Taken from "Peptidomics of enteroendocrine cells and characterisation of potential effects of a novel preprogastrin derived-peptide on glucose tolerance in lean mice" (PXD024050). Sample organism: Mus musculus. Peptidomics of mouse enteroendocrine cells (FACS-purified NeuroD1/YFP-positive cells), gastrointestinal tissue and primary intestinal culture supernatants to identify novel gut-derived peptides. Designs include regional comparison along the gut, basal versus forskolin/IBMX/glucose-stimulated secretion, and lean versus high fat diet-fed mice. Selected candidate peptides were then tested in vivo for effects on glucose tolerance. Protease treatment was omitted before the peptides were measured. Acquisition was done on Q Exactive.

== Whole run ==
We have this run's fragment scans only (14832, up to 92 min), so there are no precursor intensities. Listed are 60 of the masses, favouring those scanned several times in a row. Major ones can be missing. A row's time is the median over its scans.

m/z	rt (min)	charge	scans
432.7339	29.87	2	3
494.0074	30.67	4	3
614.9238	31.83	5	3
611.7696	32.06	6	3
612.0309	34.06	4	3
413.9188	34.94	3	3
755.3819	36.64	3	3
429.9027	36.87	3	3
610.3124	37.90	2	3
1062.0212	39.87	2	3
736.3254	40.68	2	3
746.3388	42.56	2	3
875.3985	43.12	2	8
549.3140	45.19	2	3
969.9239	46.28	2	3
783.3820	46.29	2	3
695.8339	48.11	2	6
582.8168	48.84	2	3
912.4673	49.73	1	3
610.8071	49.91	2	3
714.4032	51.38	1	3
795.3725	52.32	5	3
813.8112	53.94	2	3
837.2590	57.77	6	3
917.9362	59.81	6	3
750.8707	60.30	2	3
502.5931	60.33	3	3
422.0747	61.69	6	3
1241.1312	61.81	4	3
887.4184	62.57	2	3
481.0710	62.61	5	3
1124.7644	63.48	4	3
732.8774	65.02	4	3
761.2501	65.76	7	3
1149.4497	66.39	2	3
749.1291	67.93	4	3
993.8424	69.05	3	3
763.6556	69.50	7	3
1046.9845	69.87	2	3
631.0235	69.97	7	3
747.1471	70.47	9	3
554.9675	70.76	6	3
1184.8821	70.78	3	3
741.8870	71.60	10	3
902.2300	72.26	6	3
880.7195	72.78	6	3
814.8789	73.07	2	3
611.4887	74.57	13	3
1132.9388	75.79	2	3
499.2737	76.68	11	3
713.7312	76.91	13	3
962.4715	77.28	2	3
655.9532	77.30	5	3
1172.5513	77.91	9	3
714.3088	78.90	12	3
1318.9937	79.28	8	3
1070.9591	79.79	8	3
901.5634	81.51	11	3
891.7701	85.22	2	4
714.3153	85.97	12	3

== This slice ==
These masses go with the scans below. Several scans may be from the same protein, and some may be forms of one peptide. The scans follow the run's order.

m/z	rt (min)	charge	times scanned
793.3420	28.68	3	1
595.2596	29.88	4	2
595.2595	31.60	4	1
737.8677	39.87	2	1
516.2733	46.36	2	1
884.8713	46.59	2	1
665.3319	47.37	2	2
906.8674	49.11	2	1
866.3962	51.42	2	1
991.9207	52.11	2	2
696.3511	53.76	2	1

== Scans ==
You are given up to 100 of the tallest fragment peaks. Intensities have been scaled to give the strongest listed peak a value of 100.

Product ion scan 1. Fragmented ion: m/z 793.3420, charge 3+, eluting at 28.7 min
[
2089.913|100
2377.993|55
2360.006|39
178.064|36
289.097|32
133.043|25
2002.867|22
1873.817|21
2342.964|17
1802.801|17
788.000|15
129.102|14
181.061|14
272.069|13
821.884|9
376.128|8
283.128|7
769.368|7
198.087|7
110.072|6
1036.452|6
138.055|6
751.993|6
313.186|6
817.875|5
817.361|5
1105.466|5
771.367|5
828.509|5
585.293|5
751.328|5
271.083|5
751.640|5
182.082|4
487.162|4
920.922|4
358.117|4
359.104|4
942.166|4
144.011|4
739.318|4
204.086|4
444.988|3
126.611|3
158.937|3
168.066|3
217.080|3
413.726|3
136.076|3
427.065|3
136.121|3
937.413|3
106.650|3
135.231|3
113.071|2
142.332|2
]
Identified fragments: 110.072 is immonium H | 133.043 is a1 | 136.076 is immonium Y | 182.082 is y1 | 217.080 is internal SE | 271.083 is b2-H2O | 272.069 is b2-NH3 | 283.128 is y2 | 289.097 is b2 | 313.186 is internal PSK | 358.117 is b3-H2O | 359.104 is b3-NH3 | 376.128 is b3 | 487.162 is b4-H2O | 585.293 is y5 | 769.368 is y7 | 771.367 is y13++ | 821.884 is y14++ | 937.413 is y16++ | 1036.452 is y18-H2O++ | 1802.801 is y15 | 1873.817 is y16 | 2002.867 is y17 | 2089.913 is y18 | 2377.993 is precursor
Ranking:
- C[Carbamidomethyl]QSEAC[Carbamidomethyl]TTHTRYNPSKSSTY (0.99)
From: Gastricsin (Pgc, Q9D7R7)

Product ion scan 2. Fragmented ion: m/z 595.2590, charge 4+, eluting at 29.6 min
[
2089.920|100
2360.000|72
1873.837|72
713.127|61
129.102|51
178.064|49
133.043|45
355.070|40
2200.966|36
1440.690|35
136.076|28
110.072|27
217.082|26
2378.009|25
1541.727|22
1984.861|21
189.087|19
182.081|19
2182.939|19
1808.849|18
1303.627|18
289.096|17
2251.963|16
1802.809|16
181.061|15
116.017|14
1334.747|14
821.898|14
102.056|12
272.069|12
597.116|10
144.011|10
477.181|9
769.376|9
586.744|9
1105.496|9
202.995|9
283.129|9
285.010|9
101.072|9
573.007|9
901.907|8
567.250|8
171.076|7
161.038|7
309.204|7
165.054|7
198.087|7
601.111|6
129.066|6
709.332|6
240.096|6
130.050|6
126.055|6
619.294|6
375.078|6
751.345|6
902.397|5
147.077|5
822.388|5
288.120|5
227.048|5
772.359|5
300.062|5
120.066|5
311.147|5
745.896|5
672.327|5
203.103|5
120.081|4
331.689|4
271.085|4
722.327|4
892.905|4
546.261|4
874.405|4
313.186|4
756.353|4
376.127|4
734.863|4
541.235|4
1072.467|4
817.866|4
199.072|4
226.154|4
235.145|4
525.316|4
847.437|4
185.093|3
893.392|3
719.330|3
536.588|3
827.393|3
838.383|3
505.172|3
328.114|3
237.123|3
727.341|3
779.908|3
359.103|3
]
Same neutral mass as scan 1, in a different charge state. Recurring here: scan 1's b3, y1, y2, y7, y14++, y15, y16 and y18.
Identified fragments: 101.072 is immonium Q | 102.056 is immonium E | 110.072 is immonium H | 133.043 is a1 | 136.076 is immonium Y | 171.076 is internal ST-H2O | 182.081 is y1 | 185.093 is internal PS | 189.087 is internal ST | 199.072 is internal SE-H2O | 203.103 is internal TT | 217.082 is internal SE | 271.085 is b2-H2O | 272.069 is b2-NH3 | 283.129 is y2 | 288.120 is internal SEA | 289.096 is b2 | 313.186 is internal PSK | 359.103 is b3-NH3 | 376.127 is b3 | 505.172 is b4 | 672.327 is y6 | 769.376 is y7 | 821.898 is y14++ | 892.905 is y15-H2O++ | 893.392 is y15-NH3++ | 901.907 is y15++ | 1303.627 is y11 | 1440.690 is y12 | 1541.727 is y13 | 1802.809 is y15 | 1873.837 is y16 | 1984.861 is y17-H2O | 2089.920 is y18 | 2200.966 is y19-NH3 | 2378.009 is precursor
Ranking:
- C[Carbamidomethyl]QSEAC[Carbamidomethyl]TTHTRYNPSKSSTY (0.99)
From: Gastricsin (Pgc, Q9D7R7)

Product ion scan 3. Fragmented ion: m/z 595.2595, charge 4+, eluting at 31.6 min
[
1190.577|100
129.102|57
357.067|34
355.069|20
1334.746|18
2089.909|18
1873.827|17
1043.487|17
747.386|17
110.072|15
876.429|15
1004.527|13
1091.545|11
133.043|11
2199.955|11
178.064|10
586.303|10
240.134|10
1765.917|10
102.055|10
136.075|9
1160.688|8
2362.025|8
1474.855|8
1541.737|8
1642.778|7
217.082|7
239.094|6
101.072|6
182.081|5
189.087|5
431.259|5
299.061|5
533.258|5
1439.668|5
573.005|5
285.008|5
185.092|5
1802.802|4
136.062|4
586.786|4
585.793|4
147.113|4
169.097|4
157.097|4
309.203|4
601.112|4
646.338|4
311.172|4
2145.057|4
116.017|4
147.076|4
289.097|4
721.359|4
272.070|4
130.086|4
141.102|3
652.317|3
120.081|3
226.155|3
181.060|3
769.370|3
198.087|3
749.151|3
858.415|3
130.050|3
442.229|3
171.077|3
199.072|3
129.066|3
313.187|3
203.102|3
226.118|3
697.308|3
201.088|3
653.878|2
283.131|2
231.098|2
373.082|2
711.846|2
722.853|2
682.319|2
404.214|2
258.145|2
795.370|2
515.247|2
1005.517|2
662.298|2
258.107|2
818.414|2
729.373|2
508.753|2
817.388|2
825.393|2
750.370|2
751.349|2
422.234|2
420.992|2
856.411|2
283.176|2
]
Same precursor as scan 2, but 2 min later. The peaks in common include that scan's b2, y1, y2, y7, y13, y15, y16 and y18.
Identified fragments: 101.072 is immonium Q | 102.055 is immonium E | 110.072 is immonium H | 133.043 is a1 | 136.075 is immonium Y | 182.081 is y1 | 272.070 is b2-NH3 | 283.131 is y2 | 289.097 is b2 | 652.317 is y11++ | 697.308 is y18+++ | 711.846 is y12-H2O++ | 751.349 is y7-H2O | 769.370 is y7 | 1541.737 is y13 | 1642.778 is y14 | 1802.802 is y15 | 1873.827 is y16 | 2089.909 is y18 | 2199.955 is y19-H2O
Ranking:
- C[Carbamidomethyl]QSEAC[Carbamidomethyl]TTHTRYNPSKSSTY (0.90)
From: Gastricsin (Pgc, Q9D7R7)

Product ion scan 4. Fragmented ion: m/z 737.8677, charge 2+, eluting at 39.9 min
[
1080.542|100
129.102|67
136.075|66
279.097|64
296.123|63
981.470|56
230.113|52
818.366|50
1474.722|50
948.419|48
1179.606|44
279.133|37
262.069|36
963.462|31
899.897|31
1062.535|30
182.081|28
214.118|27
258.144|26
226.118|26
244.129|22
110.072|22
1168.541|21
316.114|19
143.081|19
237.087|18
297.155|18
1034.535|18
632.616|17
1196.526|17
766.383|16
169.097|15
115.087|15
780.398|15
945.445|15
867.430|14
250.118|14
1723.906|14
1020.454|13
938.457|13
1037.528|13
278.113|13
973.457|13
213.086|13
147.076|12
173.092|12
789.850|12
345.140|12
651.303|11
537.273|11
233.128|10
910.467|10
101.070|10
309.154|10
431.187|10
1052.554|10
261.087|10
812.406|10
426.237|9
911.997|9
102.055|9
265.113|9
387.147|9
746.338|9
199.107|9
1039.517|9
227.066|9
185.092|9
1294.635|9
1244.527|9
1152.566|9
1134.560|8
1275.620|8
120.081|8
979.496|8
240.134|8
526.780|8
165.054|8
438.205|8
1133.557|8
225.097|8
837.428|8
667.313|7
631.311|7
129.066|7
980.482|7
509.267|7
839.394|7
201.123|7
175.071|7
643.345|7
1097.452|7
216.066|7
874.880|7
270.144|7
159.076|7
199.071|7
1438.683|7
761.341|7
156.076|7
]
Identified fragments: 101.070 is immonium Q | 110.072 is immonium H | 115.087 is a2 | 136.075 is immonium Y | 143.081 is b2 | 182.081 is y1 | 226.118 is b3-H2O | 244.129 is b3 | 278.113 is y2-H2O | 279.097 is y2-NH3 | 296.123 is y2 | 297.155 is b4-H2O | 537.273 is y9++ | 643.345 is b7 | 780.398 is b8 | 867.430 is b9 | 963.462 is b10-H2O | 981.470 is b10 | 1062.535 is b11-H2O | 1080.542 is b11 | 1179.606 is b12 | 1474.722 is precursor
Ranking:
- AATASQLHSNVVNY (0.99)
From: Aminopeptidase B (Rnpep, Q8VCT3)

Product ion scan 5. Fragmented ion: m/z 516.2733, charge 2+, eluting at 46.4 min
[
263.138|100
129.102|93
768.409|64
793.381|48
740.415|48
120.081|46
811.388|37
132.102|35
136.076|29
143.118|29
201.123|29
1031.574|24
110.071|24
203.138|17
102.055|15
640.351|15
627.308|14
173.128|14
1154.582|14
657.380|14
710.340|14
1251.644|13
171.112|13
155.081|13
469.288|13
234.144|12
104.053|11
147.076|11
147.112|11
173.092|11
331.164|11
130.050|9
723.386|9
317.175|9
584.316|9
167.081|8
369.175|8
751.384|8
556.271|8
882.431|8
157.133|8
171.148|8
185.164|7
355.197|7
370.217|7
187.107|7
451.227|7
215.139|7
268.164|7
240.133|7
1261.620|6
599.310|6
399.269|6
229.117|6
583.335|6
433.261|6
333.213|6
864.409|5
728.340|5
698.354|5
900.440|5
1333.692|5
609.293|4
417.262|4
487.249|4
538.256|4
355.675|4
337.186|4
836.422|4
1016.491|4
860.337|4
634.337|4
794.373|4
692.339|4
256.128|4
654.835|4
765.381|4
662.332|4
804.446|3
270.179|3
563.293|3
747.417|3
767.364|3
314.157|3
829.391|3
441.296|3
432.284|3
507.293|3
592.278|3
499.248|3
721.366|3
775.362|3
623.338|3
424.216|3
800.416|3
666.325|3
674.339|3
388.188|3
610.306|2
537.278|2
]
Identified fragments: 132.102 is y1 | 155.081 is b2 | 203.138 is y2 | 268.164 is b3 | 337.186 is b4-H2O | 355.197 is b4 | 424.216 is b5-H2O | 499.248 is b6 | 538.256 is b7-H2O | 556.271 is b7 | 599.310 is a8 | 609.293 is b8-H2O | 627.308 is b8 | 710.340 is b9-H2O | 811.388 is b10-H2O | 882.431 is b11-H2O | 900.440 is b11
Ranking:
- PGLSSGGATTAL (0.99)
From: Gastricsin (Pgc, Q9D7R7)

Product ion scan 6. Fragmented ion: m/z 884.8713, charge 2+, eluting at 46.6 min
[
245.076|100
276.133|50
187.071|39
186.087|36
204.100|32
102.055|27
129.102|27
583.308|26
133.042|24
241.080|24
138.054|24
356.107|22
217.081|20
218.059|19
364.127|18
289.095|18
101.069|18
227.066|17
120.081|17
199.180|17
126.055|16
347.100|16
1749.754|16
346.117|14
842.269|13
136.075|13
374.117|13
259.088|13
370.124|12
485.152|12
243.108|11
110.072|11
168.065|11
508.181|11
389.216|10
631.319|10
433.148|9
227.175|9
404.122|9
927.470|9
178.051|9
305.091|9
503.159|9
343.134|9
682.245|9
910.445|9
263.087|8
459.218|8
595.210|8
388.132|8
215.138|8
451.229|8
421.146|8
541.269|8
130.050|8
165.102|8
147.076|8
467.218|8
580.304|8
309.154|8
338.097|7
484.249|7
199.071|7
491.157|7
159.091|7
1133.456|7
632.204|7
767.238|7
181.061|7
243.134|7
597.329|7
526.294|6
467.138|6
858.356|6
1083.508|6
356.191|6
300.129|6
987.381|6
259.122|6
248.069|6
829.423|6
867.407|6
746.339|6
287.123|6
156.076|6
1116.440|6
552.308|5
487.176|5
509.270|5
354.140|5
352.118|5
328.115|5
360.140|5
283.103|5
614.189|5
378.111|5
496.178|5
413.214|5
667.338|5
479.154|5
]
Identified fragments: 101.069 is immonium Q | 133.042 is immonium C(cam) | 159.091 is immonium W | 186.087 is y2-H2O | 187.071 is y2-NH3 | 199.180 is a2 | 204.100 is y2 | 227.175 is b2 | 300.129 is internal GNQ | 305.091 is internal SGC[Carbamidomethyl] | 346.117 is y3-H2O | 347.100 is y3-NH3 | 364.127 is y3 | 404.122 is y4-NH3 | 413.214 is internal IGNQ | 421.146 is y4 | 433.148 is internal SGC[Carbamidomethyl]Q | 491.157 is y5-NH3 | 508.181 is y5 | 509.270 is b5-NH3 | 526.294 is b5 | 580.304 is b6-NH3 | 595.210 is y6 | 597.329 is b6 | 667.338 is b7-NH3 | 682.245 is y7 | 842.269 is y8 | 910.445 is b9-NH3 | 927.470 is b9
Ranking:
- LIGNQASGWC[Carbamidomethyl]SSSGC[Carbamidomethyl]QG (0.99)
From: Gastricsin (Pgc, Q9D7R7)

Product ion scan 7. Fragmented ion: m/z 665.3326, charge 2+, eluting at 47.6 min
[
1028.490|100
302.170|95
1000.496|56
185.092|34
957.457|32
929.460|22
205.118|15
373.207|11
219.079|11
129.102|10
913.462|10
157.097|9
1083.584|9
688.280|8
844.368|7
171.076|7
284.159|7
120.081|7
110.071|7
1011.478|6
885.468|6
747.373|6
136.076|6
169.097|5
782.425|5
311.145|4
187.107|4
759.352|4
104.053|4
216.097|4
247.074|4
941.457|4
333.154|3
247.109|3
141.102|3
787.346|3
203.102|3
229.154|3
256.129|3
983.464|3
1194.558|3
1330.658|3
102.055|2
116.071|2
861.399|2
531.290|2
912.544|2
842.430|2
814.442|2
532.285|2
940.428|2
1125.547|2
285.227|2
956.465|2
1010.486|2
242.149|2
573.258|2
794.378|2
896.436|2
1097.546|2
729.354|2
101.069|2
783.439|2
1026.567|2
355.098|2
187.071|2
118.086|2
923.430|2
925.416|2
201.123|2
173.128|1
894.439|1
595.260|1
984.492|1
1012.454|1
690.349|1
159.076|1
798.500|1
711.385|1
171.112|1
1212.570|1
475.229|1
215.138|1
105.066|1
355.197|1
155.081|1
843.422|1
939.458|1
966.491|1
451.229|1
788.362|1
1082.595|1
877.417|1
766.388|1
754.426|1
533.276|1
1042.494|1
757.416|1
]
Identified fragments: 104.053 is immonium M | 118.086 is y1 | 129.102 is internal VG-CO | 141.102 is internal AP-CO | 157.097 is internal VG | 169.097 is internal AP | 171.112 is internal GL | 185.092 is internal PS | 187.107 is y2-H2O | 205.118 is y2 | 219.079 is a2 | 242.149 is internal GLA | 247.074 is b2 | 256.129 is internal APS | 284.159 is y3-H2O | 302.170 is y3 | 355.197 is y4-H2O | 373.207 is y4 | 688.280 is b6 | 759.352 is a7 | 787.346 is b7 | 844.368 is b8 | 929.460 is a9 | 940.428 is b9-NH3 | 957.457 is b9 | 1000.496 is a10 | 1010.486 is b10-H2O | 1026.567 is y10 | 1028.490 is b10 | 1083.584 is y11 | 1097.546 is a11 | 1125.547 is b11 | 1194.558 is b12-H2O | 1212.570 is b12
Ranking:
- DMGNNRVGLAPSV (0.99)
From: Gastricsin (Pgc, Q9D7R7)

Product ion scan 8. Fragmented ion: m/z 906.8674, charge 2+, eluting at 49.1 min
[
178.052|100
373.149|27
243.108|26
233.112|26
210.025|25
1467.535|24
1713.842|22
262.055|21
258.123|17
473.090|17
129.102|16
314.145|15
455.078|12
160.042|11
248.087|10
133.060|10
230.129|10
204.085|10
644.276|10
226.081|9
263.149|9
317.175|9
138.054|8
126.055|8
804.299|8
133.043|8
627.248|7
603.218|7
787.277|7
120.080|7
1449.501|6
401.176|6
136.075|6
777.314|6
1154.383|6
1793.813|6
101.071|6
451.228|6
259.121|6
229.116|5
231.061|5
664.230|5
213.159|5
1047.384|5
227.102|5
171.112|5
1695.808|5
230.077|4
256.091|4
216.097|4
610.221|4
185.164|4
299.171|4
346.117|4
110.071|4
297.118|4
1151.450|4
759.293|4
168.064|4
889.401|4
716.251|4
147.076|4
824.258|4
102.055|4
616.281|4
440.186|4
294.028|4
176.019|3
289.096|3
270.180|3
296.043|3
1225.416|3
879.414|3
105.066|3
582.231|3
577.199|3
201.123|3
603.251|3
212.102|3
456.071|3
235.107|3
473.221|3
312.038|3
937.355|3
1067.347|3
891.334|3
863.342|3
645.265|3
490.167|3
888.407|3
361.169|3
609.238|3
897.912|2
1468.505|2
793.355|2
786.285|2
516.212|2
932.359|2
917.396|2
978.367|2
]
Identified fragments: 101.071 is immonium Q | 133.043 is immonium C(cam) | 216.097 is internal ASG | 226.081 is b2-NH3 | 233.112 is y2 | 243.108 is b2 | 270.180 is internal GIV | 297.118 is b3-NH3 | 299.171 is internal QGI | 314.145 is b3 | 346.117 is internal GC[Carbamidomethyl]Q | 401.176 is b4 | 440.186 is b5-H2O | 616.281 is a6 | 627.248 is b6-NH3 | 644.276 is b6 | 787.277 is b7-NH3 | 804.299 is b7 | 863.342 is a8 | 891.334 is b8 | 978.367 is b9 | 1047.384 is b10-H2O | 1151.450 is y11-H2O | 1467.535 is b14
Ranking:
- NQASGWC[Carbamidomethyl]SSSGC[Carbamidomethyl]QGIVD (0.99)
From: Gastricsin (Pgc, Q9D7R7)

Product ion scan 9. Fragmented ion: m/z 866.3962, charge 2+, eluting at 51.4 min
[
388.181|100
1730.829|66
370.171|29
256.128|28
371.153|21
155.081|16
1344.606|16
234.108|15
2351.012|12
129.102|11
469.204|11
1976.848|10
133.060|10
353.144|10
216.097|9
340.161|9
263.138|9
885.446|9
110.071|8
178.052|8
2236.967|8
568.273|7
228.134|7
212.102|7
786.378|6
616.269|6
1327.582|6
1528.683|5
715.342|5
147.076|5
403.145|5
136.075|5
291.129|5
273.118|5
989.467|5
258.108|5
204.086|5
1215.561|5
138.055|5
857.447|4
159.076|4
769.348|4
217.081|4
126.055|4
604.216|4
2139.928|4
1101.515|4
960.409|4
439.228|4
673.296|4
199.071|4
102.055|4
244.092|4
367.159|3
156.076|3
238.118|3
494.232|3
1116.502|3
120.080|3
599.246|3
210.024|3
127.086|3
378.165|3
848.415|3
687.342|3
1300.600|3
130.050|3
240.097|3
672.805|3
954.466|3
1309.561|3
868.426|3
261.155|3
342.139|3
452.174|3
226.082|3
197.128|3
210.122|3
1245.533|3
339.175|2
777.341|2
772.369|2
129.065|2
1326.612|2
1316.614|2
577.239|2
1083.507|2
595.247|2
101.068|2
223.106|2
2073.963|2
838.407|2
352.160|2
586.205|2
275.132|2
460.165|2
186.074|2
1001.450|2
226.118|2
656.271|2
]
Identified fragments: 102.055 is immonium E | 120.080 is immonium F | 133.060 is y1 | 197.128 is b2 | 216.097 is y2-H2O | 217.081 is y2-NH3 | 234.108 is y2 | 238.118 is internal PGT-H2O | 256.128 is internal PGT | 273.118 is y3-H2O | 291.129 is y3 | 340.161 is internal PNQ | 370.171 is y4-H2O | 371.153 is y4-NH3 | 388.181 is y4 | 439.228 is b4 | 460.165 is internal SENE | 469.204 is internal PNQE | 568.273 is b5 | 616.269 is internal PNQEF | 673.296 is internal PNQEFG | 687.342 is a6 | 715.342 is b6 | 772.369 is b7 | 857.447 is a8 | 868.426 is b8-NH3 | 885.446 is b8 | 954.466 is b9-H2O | 1083.507 is b10-H2O | 1101.515 is b10 | 1215.561 is b11 | 1316.614 is a12 | 1327.582 is b12-NH3 | 1344.606 is b12
Ranking:
- VPNQEFGLSENEPGTN (0.99)
From: Gastricsin (Pgc, Q9D7R7)

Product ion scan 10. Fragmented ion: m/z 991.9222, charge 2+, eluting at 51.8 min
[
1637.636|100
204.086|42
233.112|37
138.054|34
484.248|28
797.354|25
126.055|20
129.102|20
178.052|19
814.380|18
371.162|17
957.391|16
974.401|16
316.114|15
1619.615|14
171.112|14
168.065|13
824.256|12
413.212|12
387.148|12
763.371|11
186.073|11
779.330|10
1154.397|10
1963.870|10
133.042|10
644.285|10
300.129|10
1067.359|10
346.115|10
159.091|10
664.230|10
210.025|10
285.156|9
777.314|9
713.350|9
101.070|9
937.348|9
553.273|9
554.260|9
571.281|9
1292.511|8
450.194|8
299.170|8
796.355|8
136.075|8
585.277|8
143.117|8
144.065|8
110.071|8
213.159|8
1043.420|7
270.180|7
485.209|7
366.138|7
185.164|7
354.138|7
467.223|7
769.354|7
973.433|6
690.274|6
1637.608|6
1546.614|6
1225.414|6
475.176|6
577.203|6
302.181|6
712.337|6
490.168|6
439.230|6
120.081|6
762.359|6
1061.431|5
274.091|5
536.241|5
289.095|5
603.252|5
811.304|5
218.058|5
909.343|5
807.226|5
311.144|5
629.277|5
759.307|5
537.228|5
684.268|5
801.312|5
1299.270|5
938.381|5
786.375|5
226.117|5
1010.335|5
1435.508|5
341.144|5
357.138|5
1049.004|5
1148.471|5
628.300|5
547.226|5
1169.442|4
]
Compared with scan 8, this peptide measures about 170.11 Da heavier. The peaks in common include that scan's y2. Shifted by that mass: that scan's b2 to 413.212 (b4 here), b3 to 484.248 (b5 here), b4 to 571.281 (b6 here), b6 to 814.380 (b8 here), b7 to 974.401 (b9 here).
Identified fragments: 101.070 is immonium Q | 133.042 is immonium C(cam) | 143.117 is a2 | 159.091 is immonium W | 171.112 is b2 | 233.112 is y2 | 270.180 is internal GIV | 285.156 is b3 | 299.170 is internal QGI | 300.129 is internal GNQ | 346.115 is internal GC[Carbamidomethyl]Q | 371.162 is internal GNQA | 413.212 is b4 | 467.223 is b5-NH3 | 484.248 is b5 | 553.273 is b6-H2O | 554.260 is b6-NH3 | 571.281 is b6 | 628.300 is b7 | 797.354 is b8-NH3 | 814.380 is b8 | 957.391 is b9-NH3 | 974.401 is b9 | 1043.420 is b10-H2O | 1061.431 is b10 | 1148.471 is b11 | 1169.442 is y11 | 1292.511 is b13 | 1435.508 is b14-NH3 | 1619.615 is b16-H2O | 1637.636 is b16
Ranking:
- IGNQASGWC[Carbamidomethyl]SSSGC[Carbamidomethyl]QGIVD (0.99)
From: Gastricsin (Pgc, Q9D7R7)

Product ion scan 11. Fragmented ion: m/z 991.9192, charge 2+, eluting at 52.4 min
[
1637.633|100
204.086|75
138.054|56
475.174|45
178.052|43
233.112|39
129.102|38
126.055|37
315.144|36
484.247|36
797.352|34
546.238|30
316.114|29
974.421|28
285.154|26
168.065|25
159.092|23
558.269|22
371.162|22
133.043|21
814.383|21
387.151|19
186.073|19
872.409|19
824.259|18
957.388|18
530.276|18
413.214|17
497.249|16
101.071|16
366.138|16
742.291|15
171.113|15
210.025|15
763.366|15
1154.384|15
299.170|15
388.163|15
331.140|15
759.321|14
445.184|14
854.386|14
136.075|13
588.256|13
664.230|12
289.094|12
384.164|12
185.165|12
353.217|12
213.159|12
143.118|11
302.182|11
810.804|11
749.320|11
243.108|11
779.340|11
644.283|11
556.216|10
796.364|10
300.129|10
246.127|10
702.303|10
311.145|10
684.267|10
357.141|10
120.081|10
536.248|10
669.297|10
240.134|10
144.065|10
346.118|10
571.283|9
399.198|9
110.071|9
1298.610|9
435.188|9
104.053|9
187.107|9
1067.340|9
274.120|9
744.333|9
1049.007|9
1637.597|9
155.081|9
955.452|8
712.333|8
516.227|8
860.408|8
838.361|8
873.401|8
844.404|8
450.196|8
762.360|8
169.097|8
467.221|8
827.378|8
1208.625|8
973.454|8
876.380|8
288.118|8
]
Same precursor as scan 10. Recurring here: that scan's b3, b4, b5, b6, b8, b9, b16 and y2.
Identified fragments: 101.071 is immonium Q | 133.043 is immonium C(cam) | 143.118 is a2 | 159.092 is immonium W | 171.113 is b2 | 233.112 is y2 | 285.154 is b3 | 299.170 is internal QGI | 300.129 is internal GNQ | 331.140 is internal SGW | 346.118 is internal GC[Carbamidomethyl]Q | 413.214 is b4 | 467.221 is b5-NH3 | 484.247 is b5 | 571.283 is b6 | 796.364 is b8-H2O | 797.352 is b8-NH3 | 814.383 is b8 | 957.388 is b9-NH3 | 974.421 is b9 | 1637.633 is b16
Ranking:
- IGNQASGWC[Carbamidomethyl]SSSGC[Carbamidomethyl]QGIVD (0.99)
From: Gastricsin (Pgc, Q9D7R7)

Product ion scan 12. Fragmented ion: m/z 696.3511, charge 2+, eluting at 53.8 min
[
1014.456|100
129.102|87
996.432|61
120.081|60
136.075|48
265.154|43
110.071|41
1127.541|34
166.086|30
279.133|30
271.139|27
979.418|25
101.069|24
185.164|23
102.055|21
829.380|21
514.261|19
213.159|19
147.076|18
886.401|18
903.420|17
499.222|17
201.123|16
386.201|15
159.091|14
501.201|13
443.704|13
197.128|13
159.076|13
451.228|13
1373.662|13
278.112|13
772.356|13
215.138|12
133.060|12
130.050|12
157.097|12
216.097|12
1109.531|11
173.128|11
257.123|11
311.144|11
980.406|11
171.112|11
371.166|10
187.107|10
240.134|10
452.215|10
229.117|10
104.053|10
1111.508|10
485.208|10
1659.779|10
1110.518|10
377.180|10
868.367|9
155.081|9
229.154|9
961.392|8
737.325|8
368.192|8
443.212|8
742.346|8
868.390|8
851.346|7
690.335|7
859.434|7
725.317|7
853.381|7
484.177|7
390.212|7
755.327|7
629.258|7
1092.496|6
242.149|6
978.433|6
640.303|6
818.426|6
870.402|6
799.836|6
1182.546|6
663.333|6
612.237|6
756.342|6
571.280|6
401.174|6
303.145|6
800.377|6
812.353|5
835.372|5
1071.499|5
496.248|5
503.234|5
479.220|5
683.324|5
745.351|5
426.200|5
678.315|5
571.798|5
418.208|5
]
Identified fragments: 120.081 is immonium F | 166.086 is y1 | 171.112 is b2 | 240.134 is b3-H2O | 265.154 is y2 | 368.192 is b4-H2O | 386.201 is b4 | 401.174 is internal GSQQ | 496.248 is b5-H2O | 514.261 is b5 | 571.280 is b6 | 640.303 is b7-H2O | 755.327 is b8-NH3 | 772.356 is b8 | 812.353 is b9-NH3 | 829.380 is b9 | 868.390 is b10-H2O | 886.401 is b10 | 1014.456 is b11 | 1109.531 is b12-H2O | 1110.518 is b12-NH3 | 1127.541 is b12
Ranking:
- LGSQQGSNGGQIVF (0.99)
From: Gastricsin (Pgc, Q9D7R7)

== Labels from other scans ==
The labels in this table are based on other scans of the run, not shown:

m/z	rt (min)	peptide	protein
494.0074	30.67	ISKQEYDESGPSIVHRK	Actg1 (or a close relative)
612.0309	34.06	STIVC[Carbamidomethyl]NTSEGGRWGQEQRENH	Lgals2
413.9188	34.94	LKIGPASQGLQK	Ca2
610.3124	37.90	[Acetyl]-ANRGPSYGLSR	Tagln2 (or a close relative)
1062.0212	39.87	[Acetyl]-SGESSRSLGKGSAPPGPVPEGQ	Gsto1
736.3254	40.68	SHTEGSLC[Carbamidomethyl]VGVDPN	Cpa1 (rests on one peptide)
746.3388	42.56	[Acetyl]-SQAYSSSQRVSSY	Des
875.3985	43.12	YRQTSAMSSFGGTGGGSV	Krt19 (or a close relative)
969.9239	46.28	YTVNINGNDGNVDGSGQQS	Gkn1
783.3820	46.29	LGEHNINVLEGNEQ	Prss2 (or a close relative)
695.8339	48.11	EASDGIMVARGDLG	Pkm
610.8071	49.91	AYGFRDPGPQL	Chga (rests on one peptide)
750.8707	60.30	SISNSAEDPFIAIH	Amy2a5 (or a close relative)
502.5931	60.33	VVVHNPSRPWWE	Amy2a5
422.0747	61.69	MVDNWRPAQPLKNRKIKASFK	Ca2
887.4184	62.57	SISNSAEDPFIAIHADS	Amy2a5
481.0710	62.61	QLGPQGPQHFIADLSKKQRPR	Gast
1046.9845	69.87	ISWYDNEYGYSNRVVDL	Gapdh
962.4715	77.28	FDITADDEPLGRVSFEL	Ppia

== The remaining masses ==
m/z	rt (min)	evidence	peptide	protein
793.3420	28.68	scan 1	C[Carbamidomethyl]QSEAC[Carbamidomethyl]TTHTRYNPSKSSTY	Pgc
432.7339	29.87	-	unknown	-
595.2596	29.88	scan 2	C[Carbamidomethyl]QSEAC[Carbamidomethyl]TTHTRYNPSKSSTY	Pgc
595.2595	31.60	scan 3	C[Carbamidomethyl]QSEAC[Carbamidomethyl]TTHTRYNPSKSSTY	Pgc
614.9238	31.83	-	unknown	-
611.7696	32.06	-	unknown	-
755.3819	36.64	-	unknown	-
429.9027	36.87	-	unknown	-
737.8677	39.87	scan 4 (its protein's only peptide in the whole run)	AATASQLHSNVVNY	Rnpep (rests on one peptide)
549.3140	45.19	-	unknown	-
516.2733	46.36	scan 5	PGLSSGGATTAL	Pgc
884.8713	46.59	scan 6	LIGNQASGWC[Carbamidomethyl]SSSGC[Carbamidomethyl]QG	Pgc
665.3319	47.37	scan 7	DMGNNRVGLAPSV	Pgc
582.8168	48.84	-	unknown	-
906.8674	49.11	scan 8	NQASGWC[Carbamidomethyl]SSSGC[Carbamidomethyl]QGIVD	Pgc
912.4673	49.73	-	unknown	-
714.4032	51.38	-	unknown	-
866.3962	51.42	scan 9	VPNQEFGLSENEPGTN	Pgc
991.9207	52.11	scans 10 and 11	IGNQASGWC[Carbamidomethyl]SSSGC[Carbamidomethyl]QGIVD	Pgc
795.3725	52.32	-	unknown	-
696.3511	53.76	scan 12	LGSQQGSNGGQIVF	Pgc
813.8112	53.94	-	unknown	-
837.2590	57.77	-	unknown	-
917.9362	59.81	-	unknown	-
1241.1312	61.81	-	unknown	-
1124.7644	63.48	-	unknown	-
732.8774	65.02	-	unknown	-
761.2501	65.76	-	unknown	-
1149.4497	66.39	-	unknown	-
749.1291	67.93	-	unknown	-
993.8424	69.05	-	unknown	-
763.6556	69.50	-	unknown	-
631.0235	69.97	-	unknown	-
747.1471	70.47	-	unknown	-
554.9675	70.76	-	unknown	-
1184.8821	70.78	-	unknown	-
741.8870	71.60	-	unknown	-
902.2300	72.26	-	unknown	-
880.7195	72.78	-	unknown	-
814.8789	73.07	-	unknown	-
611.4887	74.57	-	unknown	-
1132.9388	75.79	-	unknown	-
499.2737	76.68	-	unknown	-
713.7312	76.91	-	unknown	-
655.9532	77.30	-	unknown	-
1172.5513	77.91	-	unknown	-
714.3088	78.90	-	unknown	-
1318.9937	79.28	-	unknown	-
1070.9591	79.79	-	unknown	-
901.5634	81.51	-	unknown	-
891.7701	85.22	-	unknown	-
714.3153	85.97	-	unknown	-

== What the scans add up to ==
- Scans 1, 2, 3, 5, 6, 7, 8, 9, 10, 11 and 12: 8 peptides of Gastricsin (Pgc, Q9D7R7). These scans cover residues 107-126, 158-173, 188-199, 217-230, 261-280 and 380-392 of its 392 residues.